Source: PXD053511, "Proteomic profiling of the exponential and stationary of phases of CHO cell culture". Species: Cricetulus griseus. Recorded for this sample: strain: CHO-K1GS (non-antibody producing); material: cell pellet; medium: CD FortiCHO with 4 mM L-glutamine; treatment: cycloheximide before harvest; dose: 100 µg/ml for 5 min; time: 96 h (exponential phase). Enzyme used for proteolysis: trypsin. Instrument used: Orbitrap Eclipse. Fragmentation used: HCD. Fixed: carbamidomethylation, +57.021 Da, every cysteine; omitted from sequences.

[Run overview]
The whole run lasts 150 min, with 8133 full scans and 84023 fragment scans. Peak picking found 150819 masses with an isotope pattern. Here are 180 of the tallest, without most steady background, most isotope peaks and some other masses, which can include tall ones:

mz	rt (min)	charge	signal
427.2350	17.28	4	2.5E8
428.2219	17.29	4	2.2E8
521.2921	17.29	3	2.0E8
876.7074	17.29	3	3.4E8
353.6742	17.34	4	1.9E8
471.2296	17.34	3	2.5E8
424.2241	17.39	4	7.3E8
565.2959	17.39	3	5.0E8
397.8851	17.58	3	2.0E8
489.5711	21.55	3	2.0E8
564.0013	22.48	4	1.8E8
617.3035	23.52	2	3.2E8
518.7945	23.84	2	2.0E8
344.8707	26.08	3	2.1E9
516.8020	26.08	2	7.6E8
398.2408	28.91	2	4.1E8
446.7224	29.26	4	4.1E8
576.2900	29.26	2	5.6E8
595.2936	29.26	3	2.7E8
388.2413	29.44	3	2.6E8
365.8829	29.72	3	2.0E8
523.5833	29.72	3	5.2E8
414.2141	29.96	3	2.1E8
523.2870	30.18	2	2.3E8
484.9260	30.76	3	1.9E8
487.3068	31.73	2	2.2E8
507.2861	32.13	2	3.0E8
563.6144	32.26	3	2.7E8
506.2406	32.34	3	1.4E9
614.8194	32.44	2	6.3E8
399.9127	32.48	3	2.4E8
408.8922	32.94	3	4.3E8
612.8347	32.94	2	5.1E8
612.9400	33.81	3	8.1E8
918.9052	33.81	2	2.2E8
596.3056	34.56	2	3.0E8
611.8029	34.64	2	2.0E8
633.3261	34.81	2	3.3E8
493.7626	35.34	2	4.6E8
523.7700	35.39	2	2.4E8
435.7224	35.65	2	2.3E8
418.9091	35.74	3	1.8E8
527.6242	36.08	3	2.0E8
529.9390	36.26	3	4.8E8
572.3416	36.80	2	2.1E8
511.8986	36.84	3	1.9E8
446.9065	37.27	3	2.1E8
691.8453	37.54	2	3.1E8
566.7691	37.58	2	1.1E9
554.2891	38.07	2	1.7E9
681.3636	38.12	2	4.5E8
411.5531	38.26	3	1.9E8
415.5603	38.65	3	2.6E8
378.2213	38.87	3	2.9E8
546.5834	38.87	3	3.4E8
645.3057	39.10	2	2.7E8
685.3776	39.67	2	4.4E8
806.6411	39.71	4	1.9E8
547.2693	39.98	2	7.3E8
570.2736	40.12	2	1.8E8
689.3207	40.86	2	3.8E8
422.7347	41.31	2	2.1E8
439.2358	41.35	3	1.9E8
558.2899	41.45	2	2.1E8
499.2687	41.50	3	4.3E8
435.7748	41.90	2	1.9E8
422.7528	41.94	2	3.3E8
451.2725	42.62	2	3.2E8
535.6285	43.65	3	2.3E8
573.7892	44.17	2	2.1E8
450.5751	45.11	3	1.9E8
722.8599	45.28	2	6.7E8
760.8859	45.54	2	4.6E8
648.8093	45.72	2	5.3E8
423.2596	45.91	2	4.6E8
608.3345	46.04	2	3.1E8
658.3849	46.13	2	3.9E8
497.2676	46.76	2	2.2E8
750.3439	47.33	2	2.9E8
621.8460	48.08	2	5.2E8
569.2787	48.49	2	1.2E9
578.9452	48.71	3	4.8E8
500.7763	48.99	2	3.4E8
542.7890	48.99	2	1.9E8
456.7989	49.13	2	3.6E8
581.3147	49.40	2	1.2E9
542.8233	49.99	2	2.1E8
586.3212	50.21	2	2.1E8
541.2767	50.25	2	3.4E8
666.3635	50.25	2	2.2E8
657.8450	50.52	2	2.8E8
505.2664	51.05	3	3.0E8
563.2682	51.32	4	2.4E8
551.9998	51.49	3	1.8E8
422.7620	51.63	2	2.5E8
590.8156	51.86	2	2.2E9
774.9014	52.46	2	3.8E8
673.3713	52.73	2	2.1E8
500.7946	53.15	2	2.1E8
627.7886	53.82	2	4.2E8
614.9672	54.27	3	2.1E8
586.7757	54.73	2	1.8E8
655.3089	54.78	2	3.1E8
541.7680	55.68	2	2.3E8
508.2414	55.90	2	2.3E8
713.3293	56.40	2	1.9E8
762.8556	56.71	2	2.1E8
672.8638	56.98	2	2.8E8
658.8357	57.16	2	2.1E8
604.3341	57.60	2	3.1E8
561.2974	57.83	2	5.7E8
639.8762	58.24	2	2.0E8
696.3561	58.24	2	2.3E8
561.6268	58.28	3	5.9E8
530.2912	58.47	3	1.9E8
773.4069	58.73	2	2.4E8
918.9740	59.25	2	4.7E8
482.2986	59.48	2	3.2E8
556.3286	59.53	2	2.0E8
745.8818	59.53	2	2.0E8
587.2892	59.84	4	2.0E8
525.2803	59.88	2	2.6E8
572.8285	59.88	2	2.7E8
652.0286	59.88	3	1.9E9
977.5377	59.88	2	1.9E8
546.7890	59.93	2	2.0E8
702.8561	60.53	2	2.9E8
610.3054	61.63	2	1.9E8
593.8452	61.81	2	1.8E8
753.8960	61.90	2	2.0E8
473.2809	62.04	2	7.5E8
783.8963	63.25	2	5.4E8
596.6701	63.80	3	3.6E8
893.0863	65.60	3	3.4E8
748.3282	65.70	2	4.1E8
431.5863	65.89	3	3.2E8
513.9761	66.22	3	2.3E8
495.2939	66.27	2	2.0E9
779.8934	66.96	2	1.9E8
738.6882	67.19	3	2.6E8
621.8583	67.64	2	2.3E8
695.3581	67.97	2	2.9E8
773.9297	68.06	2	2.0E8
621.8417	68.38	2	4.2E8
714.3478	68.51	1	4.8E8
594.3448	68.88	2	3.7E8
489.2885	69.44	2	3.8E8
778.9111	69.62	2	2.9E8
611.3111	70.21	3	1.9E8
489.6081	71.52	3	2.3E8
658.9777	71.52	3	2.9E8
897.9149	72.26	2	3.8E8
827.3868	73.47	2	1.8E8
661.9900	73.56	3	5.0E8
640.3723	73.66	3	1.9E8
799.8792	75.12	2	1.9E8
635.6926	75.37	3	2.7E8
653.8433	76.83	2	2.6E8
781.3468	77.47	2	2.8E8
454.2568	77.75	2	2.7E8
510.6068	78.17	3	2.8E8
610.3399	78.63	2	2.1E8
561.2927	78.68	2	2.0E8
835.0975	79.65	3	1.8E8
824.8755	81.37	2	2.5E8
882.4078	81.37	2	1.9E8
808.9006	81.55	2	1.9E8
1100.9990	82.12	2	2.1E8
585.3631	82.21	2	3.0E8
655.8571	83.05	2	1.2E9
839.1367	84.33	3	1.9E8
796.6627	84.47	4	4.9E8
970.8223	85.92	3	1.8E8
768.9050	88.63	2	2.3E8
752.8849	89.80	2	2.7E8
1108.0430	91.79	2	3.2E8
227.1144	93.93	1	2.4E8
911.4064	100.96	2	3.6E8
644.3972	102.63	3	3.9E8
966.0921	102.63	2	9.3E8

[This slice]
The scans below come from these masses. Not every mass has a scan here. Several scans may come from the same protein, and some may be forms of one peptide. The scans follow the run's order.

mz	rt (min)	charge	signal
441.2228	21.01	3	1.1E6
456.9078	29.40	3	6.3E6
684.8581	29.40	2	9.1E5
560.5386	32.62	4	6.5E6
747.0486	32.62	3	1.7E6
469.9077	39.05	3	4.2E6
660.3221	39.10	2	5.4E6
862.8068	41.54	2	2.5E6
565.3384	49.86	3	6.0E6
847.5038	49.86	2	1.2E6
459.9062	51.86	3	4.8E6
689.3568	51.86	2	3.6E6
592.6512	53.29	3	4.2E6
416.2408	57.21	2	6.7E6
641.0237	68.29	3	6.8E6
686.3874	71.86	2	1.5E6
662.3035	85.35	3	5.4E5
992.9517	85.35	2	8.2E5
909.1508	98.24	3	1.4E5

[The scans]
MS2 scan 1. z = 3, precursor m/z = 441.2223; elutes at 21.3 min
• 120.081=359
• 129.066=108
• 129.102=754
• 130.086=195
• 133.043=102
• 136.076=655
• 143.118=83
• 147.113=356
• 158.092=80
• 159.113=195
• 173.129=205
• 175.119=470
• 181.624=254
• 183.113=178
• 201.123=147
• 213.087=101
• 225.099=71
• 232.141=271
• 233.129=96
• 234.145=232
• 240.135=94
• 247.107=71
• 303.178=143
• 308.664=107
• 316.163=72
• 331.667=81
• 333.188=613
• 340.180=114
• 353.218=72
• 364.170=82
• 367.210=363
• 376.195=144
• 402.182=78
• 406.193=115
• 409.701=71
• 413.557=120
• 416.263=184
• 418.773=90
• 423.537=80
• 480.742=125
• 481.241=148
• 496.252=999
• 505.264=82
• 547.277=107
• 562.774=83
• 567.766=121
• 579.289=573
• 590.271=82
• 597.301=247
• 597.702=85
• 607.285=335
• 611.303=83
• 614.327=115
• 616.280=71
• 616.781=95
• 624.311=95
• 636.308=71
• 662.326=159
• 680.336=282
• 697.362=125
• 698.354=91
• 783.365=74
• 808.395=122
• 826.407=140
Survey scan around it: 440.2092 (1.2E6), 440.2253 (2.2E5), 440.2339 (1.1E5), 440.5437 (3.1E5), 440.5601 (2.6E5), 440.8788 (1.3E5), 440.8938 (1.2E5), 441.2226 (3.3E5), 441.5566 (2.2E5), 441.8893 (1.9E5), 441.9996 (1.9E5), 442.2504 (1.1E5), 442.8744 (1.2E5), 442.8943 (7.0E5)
Assignments: y4 (496.25), Y immonium (136.08), y3 (333.19), b5-H2O (579.29), y1 (175.12), b3-H2O (367.21), y5-NH3 (607.29), b6-H2O (680.34), y2 (232.14), b5 (597.30), a2 (201.12), b7 (826.41), b7-H2O (808.40), y9^2+ (547.28), internal-PD (213.09), b4-NH3^2+ (233.13), y5 (624.31), b6 (698.35), y1-NH3 (158.09), y3-NH3 (316.16)
Call: EVRPDTQYTGR
Conf.: 0.99
Source protein: 18S rRNA (guanine-N(7))-methyltransferase (I79_007244, G3HA07)

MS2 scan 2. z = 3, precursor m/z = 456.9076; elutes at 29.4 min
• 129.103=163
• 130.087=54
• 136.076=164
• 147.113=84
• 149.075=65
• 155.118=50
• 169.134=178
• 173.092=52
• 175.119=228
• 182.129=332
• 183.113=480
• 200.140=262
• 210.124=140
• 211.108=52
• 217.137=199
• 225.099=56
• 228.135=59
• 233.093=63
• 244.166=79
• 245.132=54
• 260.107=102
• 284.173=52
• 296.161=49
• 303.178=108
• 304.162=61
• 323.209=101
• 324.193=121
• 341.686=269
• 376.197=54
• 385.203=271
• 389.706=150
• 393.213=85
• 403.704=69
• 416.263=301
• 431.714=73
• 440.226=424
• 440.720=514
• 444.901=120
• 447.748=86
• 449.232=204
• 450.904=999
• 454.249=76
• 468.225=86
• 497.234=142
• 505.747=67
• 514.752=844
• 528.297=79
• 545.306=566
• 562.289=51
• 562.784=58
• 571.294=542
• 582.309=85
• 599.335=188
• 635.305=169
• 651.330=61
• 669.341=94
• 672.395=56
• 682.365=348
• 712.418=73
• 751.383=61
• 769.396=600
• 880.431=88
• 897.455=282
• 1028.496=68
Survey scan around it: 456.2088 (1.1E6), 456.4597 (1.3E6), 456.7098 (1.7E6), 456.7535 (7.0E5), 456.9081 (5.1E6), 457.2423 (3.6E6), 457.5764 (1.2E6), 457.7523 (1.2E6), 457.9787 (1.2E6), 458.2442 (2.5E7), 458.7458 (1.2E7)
Assignments: prec-H2O^3+ (450.90), y8^2+ (514.75), y6 (769.40), y4 (545.31), y9^2+ (571.29), y7-NH3^2+ (440.72), y7-H2O^2+ (440.23), y5 (682.37), y3 (416.26), y7 (897.46), y6^2+ (385.20), y5^2+ (341.69), a2 (200.14), y1 (175.12), y7^2+ (449.23), internal-LM-CO (217.14), b2-H2O (210.12), b3-NH3 (324.19), y2 (303.18), internal-MQ (260.11), b3-H2O (323.21), b6-H2O (669.34), y7-NH3 (880.43), b8-H2O^2+ (468.23), b5-H2O (582.31), b4-H2O (454.25), b7-H2O^2+ (403.70), y8 (1028.50), y8-H2O^2+ (505.75), y6-H2O (751.38), b2 (228.14), y9-NH3^2+ (562.78), internal-SH (225.10), y6-H2O^2+ (376.20), internal-LM (245.13), b2-NH3 (211.11), y9-H2O^2+ (562.29)
Call: QVLMQSHELQR
Conf.: 0.99
Source protein: Angiopoietin-4 (Angpt4, A0A8C2MHW0)

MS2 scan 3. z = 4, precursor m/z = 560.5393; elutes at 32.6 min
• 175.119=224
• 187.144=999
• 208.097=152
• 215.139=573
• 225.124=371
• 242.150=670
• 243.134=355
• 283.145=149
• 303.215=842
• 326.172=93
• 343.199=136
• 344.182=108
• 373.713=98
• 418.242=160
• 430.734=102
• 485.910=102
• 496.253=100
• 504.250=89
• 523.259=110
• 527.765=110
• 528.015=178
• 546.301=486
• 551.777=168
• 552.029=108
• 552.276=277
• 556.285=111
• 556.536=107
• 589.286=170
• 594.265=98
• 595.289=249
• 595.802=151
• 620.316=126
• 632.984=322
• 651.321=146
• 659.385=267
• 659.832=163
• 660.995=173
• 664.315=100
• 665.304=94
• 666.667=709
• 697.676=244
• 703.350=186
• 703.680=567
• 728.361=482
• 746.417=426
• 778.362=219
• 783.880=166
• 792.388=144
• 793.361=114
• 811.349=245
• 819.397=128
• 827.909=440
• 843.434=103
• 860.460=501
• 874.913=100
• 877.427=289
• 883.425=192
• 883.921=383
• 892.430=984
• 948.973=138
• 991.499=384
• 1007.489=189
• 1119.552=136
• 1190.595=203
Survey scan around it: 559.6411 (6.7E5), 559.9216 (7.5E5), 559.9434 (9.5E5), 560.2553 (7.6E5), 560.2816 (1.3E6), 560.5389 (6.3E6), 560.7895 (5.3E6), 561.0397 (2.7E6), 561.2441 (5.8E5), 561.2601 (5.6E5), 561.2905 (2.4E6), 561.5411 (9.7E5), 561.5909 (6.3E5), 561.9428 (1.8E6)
Assignments: internal-TL-CO (187.14), y15^2+ (892.43), y2 (303.22), y17^3+ (666.67), b2 (242.15), internal-TL (215.14), y7 (860.46), y4 (546.30), y12^2+ (728.36), y14^2+ (827.91), y6 (746.42), y8 (991.50), y15-NH3^2+ (883.92), b2-NH3 (225.12), internal-LE (243.13), y16^3+ (632.98), y14^3+ (552.28), y5 (659.39), y15^3+ (595.29), y1 (175.12), y10 (1190.60), y15-H2O^2+ (883.43), y13-NH3^2+ (783.88), y11^2+ (659.83), y3 (418.24), y10^2+ (595.80), y11-NH3^2+ (651.32), y13^2+ (792.39), y16^2+ (948.97), y9 (1119.55), b3 (343.20), y14-NH3^2+ (819.40), prec-NH3^4+ (556.29), internal-TLE (344.18), prec-NH3^4+ iso1 (556.54), y7-NH3 (843.43), y7^2+ (430.73), y12^3+ (485.91), y8^2+ (496.25), y6^2+ (373.71), b3-NH3 (326.17)
Call: LQTLEAQHQAQMNSLQDKR
Conf.: 0.99
Source protein: Angiopoietin-4 (Angpt4, A0A8C2MHW0)

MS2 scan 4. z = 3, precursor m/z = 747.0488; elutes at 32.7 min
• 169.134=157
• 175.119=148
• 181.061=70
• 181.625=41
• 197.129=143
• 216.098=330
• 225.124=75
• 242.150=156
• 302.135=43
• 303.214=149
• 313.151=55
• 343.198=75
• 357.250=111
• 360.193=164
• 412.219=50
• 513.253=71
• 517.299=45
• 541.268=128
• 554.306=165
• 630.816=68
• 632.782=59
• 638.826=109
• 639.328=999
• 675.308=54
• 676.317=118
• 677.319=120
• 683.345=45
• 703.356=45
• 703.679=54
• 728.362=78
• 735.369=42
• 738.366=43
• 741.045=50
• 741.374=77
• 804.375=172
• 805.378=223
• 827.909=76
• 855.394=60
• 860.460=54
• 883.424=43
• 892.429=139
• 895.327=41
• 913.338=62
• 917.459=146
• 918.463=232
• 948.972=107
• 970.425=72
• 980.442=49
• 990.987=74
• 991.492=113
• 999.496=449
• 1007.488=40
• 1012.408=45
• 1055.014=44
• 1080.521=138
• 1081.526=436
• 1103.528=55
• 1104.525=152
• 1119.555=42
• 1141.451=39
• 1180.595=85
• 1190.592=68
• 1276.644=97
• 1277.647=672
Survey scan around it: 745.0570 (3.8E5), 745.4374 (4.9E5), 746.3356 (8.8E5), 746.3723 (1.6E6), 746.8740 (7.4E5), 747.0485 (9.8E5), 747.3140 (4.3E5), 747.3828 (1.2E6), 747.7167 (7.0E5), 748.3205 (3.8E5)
Same neutral mass as scan 3, in a different charge state and at about the same time. The peaks in common include scan 3's y7, y8, y9, y10, y12^2+, y14^2+, y15^2+ and y16^2+.
Assignments: y17^2+ (999.50), b2 (242.15), y2 (303.21), y1 (175.12), y15^2+ (892.43), y8 (991.49), y16^2+ (948.97), y12^2+ (728.36), prec-NH3^3+ (741.37), y14^2+ (827.91), b3 (343.20), b2-NH3 (225.12), y17-NH3^2+ (990.99), y10 (1190.59), y7 (860.46), prec-H2O^3+ (741.05), y18-NH3^2+ (1055.01), y15-H2O^2+ (883.42), y9 (1119.56)
Call: LQTLEAQHQAQMNSLQDKR
Conf.: 0.99
Source protein: Angiopoietin-4 (Angpt4, A0A8C2MHW0)

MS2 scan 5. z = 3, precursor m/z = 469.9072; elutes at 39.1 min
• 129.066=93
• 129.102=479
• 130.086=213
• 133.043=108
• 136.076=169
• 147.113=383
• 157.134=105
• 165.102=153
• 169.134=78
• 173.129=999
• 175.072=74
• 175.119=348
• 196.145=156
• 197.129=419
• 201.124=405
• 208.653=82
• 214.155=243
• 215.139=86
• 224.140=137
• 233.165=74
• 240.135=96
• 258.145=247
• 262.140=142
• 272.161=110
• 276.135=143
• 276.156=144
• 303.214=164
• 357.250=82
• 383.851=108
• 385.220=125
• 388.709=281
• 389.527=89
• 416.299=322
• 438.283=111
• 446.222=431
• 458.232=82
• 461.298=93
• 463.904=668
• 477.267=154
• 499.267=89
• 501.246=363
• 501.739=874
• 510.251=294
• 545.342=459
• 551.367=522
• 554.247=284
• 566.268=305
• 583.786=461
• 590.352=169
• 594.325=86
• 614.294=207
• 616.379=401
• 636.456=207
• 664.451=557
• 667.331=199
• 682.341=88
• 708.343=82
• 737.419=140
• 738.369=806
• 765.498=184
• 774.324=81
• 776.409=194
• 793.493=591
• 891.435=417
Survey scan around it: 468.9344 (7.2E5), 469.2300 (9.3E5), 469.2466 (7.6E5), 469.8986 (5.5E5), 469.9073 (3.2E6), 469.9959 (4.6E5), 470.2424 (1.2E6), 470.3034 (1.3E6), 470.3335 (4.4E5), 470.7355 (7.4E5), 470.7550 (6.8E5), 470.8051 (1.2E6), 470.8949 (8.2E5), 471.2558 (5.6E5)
Assignments: y8-NH3^2+ (501.74), prec-H2O^3+ (463.90), y9^2+ (583.79), y4 (545.34), y7^2+ (446.22), y7 (891.44), y5 (616.38), y8-H2O^2+ (501.25), y1 (175.12), y3 (416.30), y8^2+ (510.25), y6^2+ (388.71), a2 (214.16), b5-H2O (614.29), y6 (776.41), y2 (303.21), b2-H2O (224.14), C(cam) immonium (133.04), b4-H2O (499.27), y9^3+ (389.53), y3^2+ (208.65), b6-H2O (774.32)
Call: QLFQDCAEIKR
Conf.: 0.99
Source protein: Angiopoietin-4 (Angpt4, A0A8C2MHW0)
Further peaks fit a co-eluting peptide: RLPALLEK (2+), giving y1 (147.11), y2 (276.16), b4 (438.28), b5 (551.37), b6 (664.45), b7 (793.49)

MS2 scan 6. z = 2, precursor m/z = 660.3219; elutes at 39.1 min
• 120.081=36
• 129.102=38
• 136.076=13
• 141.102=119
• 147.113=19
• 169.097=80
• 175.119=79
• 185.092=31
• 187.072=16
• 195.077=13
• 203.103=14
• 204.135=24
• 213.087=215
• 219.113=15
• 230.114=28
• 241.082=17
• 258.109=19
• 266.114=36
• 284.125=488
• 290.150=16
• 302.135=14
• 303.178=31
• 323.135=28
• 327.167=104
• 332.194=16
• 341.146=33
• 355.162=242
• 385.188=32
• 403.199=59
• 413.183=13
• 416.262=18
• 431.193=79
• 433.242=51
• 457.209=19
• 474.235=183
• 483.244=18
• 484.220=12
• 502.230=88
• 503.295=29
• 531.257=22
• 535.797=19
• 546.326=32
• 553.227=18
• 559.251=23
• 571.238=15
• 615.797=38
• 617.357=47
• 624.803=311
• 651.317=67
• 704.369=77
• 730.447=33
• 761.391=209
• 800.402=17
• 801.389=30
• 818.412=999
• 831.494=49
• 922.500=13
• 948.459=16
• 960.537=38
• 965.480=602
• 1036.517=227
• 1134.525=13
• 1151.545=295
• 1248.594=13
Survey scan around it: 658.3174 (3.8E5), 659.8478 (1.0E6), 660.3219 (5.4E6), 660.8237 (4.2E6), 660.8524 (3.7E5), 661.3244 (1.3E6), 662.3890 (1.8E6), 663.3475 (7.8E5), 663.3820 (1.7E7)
Assignments: y8 (818.41), y9 (965.48), b3 (284.13), y12^2+ (624.80), y11 (1151.55), b4 (355.16), y10 (1036.52), internal-PD (213.09), y7 (761.39), y9-H2O^2+ (474.24), a2 (141.10), a4 (327.17), b5 (502.23), b2 (169.10), y1 (175.12), internal-PDAF (431.19), y6 (704.37), prec-H2O^2+ (651.32), y12-H2O^2+ (615.80), F immonium (120.08), b3-H2O (266.11), internal-PD-CO (185.09), y2 (303.18), y8-NH3 (801.39), y4 (503.30), b6 (559.25), a6 (531.26), y3 (416.26), y9^2+ (483.24), y8-H2O (800.40), y9-NH3 (948.46), internal-DA (187.07), internal-AF (219.11), y12 (1248.59), y11-NH3 (1134.53), b5-H2O (484.22)
Call: APDAFGGSNSLQR
Conf.: 0.99
Source protein: Angiopoietin-4 (Angpt4, A0A8C2MHW0)

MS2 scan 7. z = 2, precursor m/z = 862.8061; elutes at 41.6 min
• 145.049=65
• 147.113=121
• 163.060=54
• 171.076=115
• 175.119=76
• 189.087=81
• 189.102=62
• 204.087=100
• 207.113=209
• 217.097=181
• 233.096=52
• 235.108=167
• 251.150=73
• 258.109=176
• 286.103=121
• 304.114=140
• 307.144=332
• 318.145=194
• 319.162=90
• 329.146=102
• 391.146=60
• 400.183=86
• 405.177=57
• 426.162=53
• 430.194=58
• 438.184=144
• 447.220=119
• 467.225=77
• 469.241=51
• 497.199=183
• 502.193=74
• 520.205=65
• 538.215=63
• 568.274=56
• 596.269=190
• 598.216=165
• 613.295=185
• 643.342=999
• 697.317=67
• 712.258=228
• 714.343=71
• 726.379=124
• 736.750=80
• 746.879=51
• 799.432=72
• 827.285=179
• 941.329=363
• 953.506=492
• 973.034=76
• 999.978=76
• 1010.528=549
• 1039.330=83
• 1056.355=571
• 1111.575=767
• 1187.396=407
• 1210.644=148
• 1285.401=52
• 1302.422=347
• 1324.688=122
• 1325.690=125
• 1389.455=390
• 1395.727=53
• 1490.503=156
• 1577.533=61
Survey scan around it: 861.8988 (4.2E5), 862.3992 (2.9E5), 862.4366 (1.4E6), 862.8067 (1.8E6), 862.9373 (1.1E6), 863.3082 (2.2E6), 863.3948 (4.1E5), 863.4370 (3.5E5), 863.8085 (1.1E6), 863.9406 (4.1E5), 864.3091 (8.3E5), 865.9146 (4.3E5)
Assignments: y8 (1056.36), y9 (1187.40), y11 (1389.46), y7 (941.33), y10 (1302.42), y2 (307.14), y5 (712.26), a2 (207.11), b3-H2O (318.15), b2-H2O (217.10), y6 (827.29), b2 (235.11), y4 (598.22), y12 (1490.50), y3 (438.18), internal-TSD (304.11), internal-TSD-H2O (286.10), y1 (147.11), internal-ST-H2O (171.08), y8-NH3 (1039.33), internal-ST (189.09), y12-H2O^2+ (736.75), b5-H2O (520.21), b5 (538.22), y13 (1577.53), internal-STSD (391.15), b4-H2O (405.18), y10-NH3 (1285.40)
Call: FSTSDMDNDNCMCK
Conf.: 0.99
Source protein: Angiopoietin-4 (Angpt4, A0A8C2MHW0)

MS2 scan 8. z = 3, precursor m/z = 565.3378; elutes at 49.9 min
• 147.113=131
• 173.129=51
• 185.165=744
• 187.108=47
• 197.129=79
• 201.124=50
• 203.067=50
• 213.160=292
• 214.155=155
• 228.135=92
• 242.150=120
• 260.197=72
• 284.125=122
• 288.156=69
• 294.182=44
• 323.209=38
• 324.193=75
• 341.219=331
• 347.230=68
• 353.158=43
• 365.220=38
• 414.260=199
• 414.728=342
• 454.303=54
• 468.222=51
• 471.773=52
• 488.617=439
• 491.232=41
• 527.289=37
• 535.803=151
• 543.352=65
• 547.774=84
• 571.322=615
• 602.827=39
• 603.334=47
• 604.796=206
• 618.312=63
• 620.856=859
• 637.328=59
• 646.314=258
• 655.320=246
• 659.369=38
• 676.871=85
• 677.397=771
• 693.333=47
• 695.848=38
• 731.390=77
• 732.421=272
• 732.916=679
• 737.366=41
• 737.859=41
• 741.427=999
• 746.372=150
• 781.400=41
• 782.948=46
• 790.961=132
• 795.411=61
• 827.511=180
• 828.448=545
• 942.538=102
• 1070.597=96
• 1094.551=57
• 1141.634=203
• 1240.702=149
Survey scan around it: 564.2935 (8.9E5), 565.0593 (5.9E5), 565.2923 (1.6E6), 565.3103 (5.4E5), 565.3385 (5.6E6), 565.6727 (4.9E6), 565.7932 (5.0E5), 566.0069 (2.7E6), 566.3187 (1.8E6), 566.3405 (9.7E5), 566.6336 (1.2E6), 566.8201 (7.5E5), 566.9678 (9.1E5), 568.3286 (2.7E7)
Assignments: y13^2+ (741.43), y11^2+ (620.86), y12^2+ (677.40), a2 (185.17), y13-NH3^2+ (732.92), y10^2+ (571.32), b3 (341.22), b2 (213.16), y13-H2O^2+ (732.42), y10 (1141.63), y7^2+ (414.26), y7 (827.51), internal-QI-CO (214.16), y9^2+ (535.80), y11 (1240.70), y14^2+ (790.96), y1 (147.11), internal-QI (242.15), y8 (942.54), y9 (1070.60), internal-VQ (228.14), internal-PV (197.13), b3-NH3 (324.19), y2 (260.20), y3 (347.23), y5 (543.35), b4 (454.30), y8^2+ (471.77), internal-SL-CO (173.13), internal-SL (201.12), internal-VS (187.11), b3-H2O (323.21), y9-NH3^2+ (527.29)
Call: LVQIVAQDQRPVSLK
Conf.: 0.99
Source protein: Angiopoietin-4 (Angpt4, A0A8C2MHW0)

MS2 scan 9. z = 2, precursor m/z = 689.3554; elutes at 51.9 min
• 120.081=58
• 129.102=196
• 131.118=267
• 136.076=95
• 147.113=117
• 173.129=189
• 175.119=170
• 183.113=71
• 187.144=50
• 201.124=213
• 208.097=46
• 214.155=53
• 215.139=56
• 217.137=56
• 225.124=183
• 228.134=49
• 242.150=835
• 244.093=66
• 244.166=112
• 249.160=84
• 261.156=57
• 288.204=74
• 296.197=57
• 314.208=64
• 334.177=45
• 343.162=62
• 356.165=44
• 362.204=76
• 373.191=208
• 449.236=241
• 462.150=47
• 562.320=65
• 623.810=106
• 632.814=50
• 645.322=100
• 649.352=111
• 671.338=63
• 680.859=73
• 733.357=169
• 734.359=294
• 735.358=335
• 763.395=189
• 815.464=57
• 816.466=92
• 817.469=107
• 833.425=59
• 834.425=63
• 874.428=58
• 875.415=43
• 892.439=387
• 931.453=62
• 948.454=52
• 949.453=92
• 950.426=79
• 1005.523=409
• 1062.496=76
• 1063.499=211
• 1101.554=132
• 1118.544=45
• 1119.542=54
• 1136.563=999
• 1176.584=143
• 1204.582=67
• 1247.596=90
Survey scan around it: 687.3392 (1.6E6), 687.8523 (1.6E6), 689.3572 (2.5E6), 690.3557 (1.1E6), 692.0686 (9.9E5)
Assignments: y10 (1136.56), b2 (242.15), y9 (1005.52), y8 (892.44), y4 (449.24), internal-SL (201.12), b3 (373.19), y1-H2O (129.10), internal-SL-CO (173.13), y7 (763.40), b2-NH3 (225.12), y1 (147.11), y6 (649.35), y11-H2O^2+ (623.81), y11-NH3 (1247.60), y3 (362.20), internal-SL-H2O (183.11), internal-EN (244.09), y5 (562.32), y8-H2O (874.43), y2 (261.16), y10-NH3 (1119.54), a2 (214.16), y11^2+ (632.81), y10-H2O (1118.54), b3-NH3 (356.17), y8-NH3 (875.42)
Call: LQMLENSLSTNK
Conf.: 0.99
Source protein: Angiopoietin-4 (Angpt4, A0A8C2MHW0)

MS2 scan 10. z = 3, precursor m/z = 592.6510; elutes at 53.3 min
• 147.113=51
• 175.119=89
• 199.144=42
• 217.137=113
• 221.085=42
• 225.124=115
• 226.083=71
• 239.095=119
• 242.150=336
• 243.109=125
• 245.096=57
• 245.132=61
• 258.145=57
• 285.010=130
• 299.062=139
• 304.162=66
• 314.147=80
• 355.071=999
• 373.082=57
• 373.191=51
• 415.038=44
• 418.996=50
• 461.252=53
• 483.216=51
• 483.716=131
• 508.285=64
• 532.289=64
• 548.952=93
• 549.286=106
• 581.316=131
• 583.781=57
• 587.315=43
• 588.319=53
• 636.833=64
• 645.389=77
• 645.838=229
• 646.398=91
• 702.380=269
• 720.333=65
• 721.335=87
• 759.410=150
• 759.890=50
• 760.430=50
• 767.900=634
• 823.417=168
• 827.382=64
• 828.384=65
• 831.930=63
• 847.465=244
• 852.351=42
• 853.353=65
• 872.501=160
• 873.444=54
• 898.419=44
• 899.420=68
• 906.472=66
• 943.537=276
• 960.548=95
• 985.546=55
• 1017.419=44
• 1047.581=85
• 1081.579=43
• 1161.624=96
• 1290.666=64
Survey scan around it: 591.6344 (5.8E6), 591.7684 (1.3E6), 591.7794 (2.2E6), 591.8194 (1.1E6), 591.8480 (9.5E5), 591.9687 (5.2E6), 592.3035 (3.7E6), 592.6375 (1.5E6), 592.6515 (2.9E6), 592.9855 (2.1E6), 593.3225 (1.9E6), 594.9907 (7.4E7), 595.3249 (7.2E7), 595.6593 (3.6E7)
Compared with scan 9, the neutral mass is about 398.23 Da heavier. Recurring here: scan 9's b2 and b3. Shifted by that mass: that scan's y3 to 760.43 (y6 here), y4 to 847.47 (y7 here), y5 to 960.55 (y8 here), y6 to 1047.58 (y9 here), y7 to 1161.62 (y10 here).
Assignments: y13^2+ (767.90), b2 (242.15), y12^2+ (702.38), y7 (847.47), y11^2+ (645.84), y14-NH3^2+ (823.42), y10^2+ (581.32), b2-NH3 (225.12), internal-ML-CO (217.14), y10 (1161.62), y8 (960.55), y1 (175.12), y9 (1047.58), y2 (304.16), y11-H2O^2+ (636.83), y11 (1290.67), y14^2+ (831.93), internal-ML (245.13), b3 (373.19), y6 (760.43)
Call: LQMLENSLSTNKLER
Conf.: 0.99
Source protein: Angiopoietin-4 (Angpt4, A0A8C2MHW0)

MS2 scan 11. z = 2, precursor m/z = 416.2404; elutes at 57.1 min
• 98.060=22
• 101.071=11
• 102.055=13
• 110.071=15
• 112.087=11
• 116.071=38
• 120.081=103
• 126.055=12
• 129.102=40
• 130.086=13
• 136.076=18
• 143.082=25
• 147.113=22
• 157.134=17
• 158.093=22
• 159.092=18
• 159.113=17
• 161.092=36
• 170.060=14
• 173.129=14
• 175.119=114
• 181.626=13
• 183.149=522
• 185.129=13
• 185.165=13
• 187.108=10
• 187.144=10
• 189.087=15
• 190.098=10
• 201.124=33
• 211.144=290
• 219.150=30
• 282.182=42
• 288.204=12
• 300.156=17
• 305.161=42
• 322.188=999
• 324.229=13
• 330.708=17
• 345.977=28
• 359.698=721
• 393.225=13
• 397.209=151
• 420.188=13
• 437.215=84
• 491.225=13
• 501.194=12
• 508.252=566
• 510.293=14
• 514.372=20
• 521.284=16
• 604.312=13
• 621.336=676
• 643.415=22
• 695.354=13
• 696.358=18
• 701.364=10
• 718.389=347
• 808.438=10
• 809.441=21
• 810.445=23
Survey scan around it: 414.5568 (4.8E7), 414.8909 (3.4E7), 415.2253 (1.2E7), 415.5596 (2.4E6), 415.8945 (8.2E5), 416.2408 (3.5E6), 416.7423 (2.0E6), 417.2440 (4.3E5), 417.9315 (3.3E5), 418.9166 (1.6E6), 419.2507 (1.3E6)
Assignments: y2 (322.19), y6^2+ (359.70), y5 (621.34), y4 (508.25), a2 (183.15), y6 (718.39), b2 (211.14), internal-PLAD (397.21), y1 (175.12), F immonium (120.08), y3 (437.22), internal-PLA (282.18), y2-NH3 (305.16), y1-NH3 (158.09), internal-LAD (300.16), internal-LA-CO (157.13), b5 (510.29), internal-LA (185.13), y5-NH3 (604.31), b3 (324.23), y4-NH3 (491.23), y3-NH3 (420.19), R-NH3 immonium (112.09), y6-NH3 (701.36)
Call: LPLADFR
Conf.: 0.99
Source protein: Angiopoietin-4 (Angpt4, A0A8C2MHW0)

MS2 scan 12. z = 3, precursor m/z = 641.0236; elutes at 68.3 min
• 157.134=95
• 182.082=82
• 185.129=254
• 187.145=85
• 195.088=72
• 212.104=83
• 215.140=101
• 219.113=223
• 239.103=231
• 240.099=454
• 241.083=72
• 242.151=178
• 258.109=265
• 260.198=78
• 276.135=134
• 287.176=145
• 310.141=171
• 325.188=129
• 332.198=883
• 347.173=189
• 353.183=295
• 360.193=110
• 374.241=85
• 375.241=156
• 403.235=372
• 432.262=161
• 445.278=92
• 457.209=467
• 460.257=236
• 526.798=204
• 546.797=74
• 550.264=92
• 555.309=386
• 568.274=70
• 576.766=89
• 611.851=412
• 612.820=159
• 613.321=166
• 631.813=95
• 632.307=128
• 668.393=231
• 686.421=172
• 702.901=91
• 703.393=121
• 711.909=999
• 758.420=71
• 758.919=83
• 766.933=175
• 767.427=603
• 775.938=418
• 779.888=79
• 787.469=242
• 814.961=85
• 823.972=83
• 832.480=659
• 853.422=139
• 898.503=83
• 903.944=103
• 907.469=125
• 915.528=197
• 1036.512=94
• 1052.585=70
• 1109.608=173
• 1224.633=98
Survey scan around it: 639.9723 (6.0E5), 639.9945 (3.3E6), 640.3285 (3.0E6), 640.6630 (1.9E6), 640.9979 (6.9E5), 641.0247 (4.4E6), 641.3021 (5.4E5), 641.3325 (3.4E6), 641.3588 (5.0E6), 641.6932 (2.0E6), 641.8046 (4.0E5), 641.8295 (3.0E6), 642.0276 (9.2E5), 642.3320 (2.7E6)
Assignments: y14^2+ (711.91), y16^2+ (832.48), y15-NH3^2+ (767.43), b2-H2O (240.10), y15^2+ (775.94), y12^2+ (611.85), y11^2+ (555.31), b3-H2O (353.18), b2 (258.11), internal-AL (185.13), y8 (787.47), y13^2+ (668.39), y10^2+ (526.80), y9 (915.53), internal-QL (242.15), y15-H2O^2+ (766.93), y11 (1109.61), y7 (686.42), y14-NH3^2+ (703.39), internal-AL-CO (157.13), y4 (445.28), y14-H2O^2+ (702.90), y3 (374.24), y9-NH3 (898.50), y16-NH3^2+ (823.97), y2 (260.20), y11-NH3^2+ (546.80), internal-GH (195.09), b2-NH3 (241.08), y10 (1052.59), b5-H2O (568.27)
Call: EQLQSLLGHQTGALANLK
Conf.: 0.99
Source protein: Angiopoietin-4 (Angpt4, A0A8C2MHW0)

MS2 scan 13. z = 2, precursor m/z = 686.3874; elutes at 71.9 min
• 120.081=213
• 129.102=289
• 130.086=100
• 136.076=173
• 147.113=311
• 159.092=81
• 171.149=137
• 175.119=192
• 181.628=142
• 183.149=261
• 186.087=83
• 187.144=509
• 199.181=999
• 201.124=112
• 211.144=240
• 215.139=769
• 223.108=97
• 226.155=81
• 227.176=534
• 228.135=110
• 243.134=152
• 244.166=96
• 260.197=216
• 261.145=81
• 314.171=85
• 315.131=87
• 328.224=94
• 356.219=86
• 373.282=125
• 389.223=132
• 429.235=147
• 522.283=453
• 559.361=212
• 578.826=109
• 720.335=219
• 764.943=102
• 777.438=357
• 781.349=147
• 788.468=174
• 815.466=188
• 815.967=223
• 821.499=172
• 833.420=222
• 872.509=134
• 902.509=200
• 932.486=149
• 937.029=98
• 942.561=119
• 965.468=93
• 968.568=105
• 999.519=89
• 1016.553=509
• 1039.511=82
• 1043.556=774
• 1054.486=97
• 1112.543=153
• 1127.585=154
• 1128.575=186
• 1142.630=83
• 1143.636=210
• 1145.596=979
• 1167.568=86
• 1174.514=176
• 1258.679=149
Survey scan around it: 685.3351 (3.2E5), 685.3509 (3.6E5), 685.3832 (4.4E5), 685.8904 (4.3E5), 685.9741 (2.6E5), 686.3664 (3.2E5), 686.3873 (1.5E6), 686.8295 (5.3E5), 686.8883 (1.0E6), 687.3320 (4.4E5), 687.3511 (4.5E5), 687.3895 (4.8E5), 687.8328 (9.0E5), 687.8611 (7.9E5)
Assignments: a2 (199.18), y9 (1145.60), b2 (227.18), y8 (1016.55), y1 (147.11), y1-H2O (129.10), y2 (260.20), y4 (559.36), y7 (902.51), y9-NH3 (1128.58), y6 (788.47), y9-H2O (1127.59), y10 (1258.68), y3 (373.28), y1-NH3 (130.09), a3 (328.22), y8-NH3 (999.52), b3 (356.22), W immonium (159.09)
Call: ILENNTQWLLK
Conf.: 0.99
Source protein: Angiopoietin-4 (Angpt4, A0A8C2MHW0)

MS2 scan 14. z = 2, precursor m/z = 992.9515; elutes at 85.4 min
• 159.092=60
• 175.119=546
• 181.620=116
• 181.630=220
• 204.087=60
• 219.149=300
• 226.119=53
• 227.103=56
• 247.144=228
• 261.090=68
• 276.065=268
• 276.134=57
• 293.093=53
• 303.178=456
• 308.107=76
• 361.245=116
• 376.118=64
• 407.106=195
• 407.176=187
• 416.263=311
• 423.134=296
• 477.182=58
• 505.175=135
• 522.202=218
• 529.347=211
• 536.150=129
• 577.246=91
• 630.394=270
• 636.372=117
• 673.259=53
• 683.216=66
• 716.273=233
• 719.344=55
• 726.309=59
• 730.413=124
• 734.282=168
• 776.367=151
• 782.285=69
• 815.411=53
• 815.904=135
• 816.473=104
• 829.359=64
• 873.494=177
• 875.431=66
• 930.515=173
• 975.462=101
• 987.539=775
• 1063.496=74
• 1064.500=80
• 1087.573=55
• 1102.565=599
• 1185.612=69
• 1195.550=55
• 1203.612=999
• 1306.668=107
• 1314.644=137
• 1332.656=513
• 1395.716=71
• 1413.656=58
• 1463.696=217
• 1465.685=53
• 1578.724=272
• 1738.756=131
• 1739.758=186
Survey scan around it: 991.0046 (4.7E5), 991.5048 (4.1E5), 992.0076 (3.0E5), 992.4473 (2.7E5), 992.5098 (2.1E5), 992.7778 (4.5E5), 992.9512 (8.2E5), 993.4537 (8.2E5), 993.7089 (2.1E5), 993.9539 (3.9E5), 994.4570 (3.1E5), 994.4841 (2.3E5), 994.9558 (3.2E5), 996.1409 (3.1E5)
Assignments: y11 (1203.61), y9 (987.54), y10 (1102.57), y1 (175.12), y12 (1332.66), y2 (303.18), y3 (416.26), a2 (219.15), internal-FCD (423.13), y14 (1578.72), y5 (630.39), internal-CD (276.07), b2 (247.14), b4 (522.20), y13 (1463.70), y4 (529.35), internal-CDM (407.11), b3 (407.18), y15 iso1 (1739.76), y7 (873.49), y8 (930.52), y12-H2O (1314.64), y15 (1738.76), internal-CDME (536.15), y6 (816.47), internal-FC (308.11), b6 (782.29), y11-H2O (1185.61), internal-ME (261.09), internal-DME (376.12), W immonium (159.09)
Call: VFCDMETDGGGWTLIQR
Conf.: 0.99
Source protein: Angiopoietin-4 (Angpt4, A0A8C2MHW0)
Further peaks fit a co-eluting peptide: FSHDADPEVSYNSIFAMGMVGSGTNNAR (3+), giving b6 (673.26), y7 (719.34), y8 (776.37), y9 (875.43), y11 (1063.50)

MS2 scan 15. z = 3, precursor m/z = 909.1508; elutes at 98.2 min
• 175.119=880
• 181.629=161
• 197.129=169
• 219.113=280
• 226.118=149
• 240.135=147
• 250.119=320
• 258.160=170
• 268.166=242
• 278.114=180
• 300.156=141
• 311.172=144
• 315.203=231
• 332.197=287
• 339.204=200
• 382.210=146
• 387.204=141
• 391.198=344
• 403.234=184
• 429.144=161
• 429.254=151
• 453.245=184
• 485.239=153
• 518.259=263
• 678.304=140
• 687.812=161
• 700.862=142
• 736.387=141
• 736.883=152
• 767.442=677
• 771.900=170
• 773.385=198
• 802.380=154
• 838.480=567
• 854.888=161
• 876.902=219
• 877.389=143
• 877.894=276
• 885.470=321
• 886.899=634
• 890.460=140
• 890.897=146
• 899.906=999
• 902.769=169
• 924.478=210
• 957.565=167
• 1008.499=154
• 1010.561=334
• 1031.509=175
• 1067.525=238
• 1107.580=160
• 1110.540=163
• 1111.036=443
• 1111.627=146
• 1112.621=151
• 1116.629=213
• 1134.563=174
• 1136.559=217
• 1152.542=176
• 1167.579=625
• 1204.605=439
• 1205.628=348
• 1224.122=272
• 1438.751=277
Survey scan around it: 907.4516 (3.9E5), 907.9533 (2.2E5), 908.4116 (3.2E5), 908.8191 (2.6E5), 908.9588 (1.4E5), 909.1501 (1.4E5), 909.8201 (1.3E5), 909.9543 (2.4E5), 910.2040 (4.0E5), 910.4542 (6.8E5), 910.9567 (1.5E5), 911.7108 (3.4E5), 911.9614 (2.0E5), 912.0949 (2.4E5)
Assignments: -
Call: no reliable match

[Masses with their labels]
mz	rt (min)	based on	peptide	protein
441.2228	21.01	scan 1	EVRPDTQYTGR	18S rRNA (guanine-N(7))-methyltransferase (G3HA07)
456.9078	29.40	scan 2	QVLMQSHELQR	Angpt4
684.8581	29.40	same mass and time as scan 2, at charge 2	QVLMQSHELQR	Angpt4
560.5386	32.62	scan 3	LQTLEAQHQAQMNSLQDKR	Angpt4
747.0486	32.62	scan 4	LQTLEAQHQAQMNSLQDKR	Angpt4
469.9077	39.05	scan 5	QLFQDCAEIKR	Angpt4
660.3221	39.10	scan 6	APDAFGGSNSLQR	Angpt4
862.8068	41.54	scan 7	FSTSDMDNDNCMCK	Angpt4
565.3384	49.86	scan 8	LVQIVAQDQRPVSLK	Angpt4
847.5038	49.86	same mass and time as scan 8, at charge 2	LVQIVAQDQRPVSLK	Angpt4
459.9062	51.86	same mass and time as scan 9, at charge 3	LQMLENSLSTNK	Angpt4
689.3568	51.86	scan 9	LQMLENSLSTNK	Angpt4
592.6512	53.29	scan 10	LQMLENSLSTNKLER	Angpt4
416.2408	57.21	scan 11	LPLADFR	Angpt4
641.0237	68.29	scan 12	EQLQSLLGHQTGALANLK	Angpt4
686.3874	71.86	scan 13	ILENNTQWLLK	Angpt4
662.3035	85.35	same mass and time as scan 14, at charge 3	VFCDMETDGGGWTLIQR	Angpt4
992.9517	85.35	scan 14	VFCDMETDGGGWTLIQR	Angpt4
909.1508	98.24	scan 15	no label	-

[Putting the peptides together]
- Scans 2, 3, 4, 5, 6, 7, 8, 9, 10, 11, 12, 13 and 14: 12 peptides of Angiopoietin-4 (Angpt4, A0A8C2MHW0). These scans cover residues 60-72, 79-85, 98-108, 170-195, 207-243, 270-284, 288-298, 320-336 and 432-445 of its 505 residues.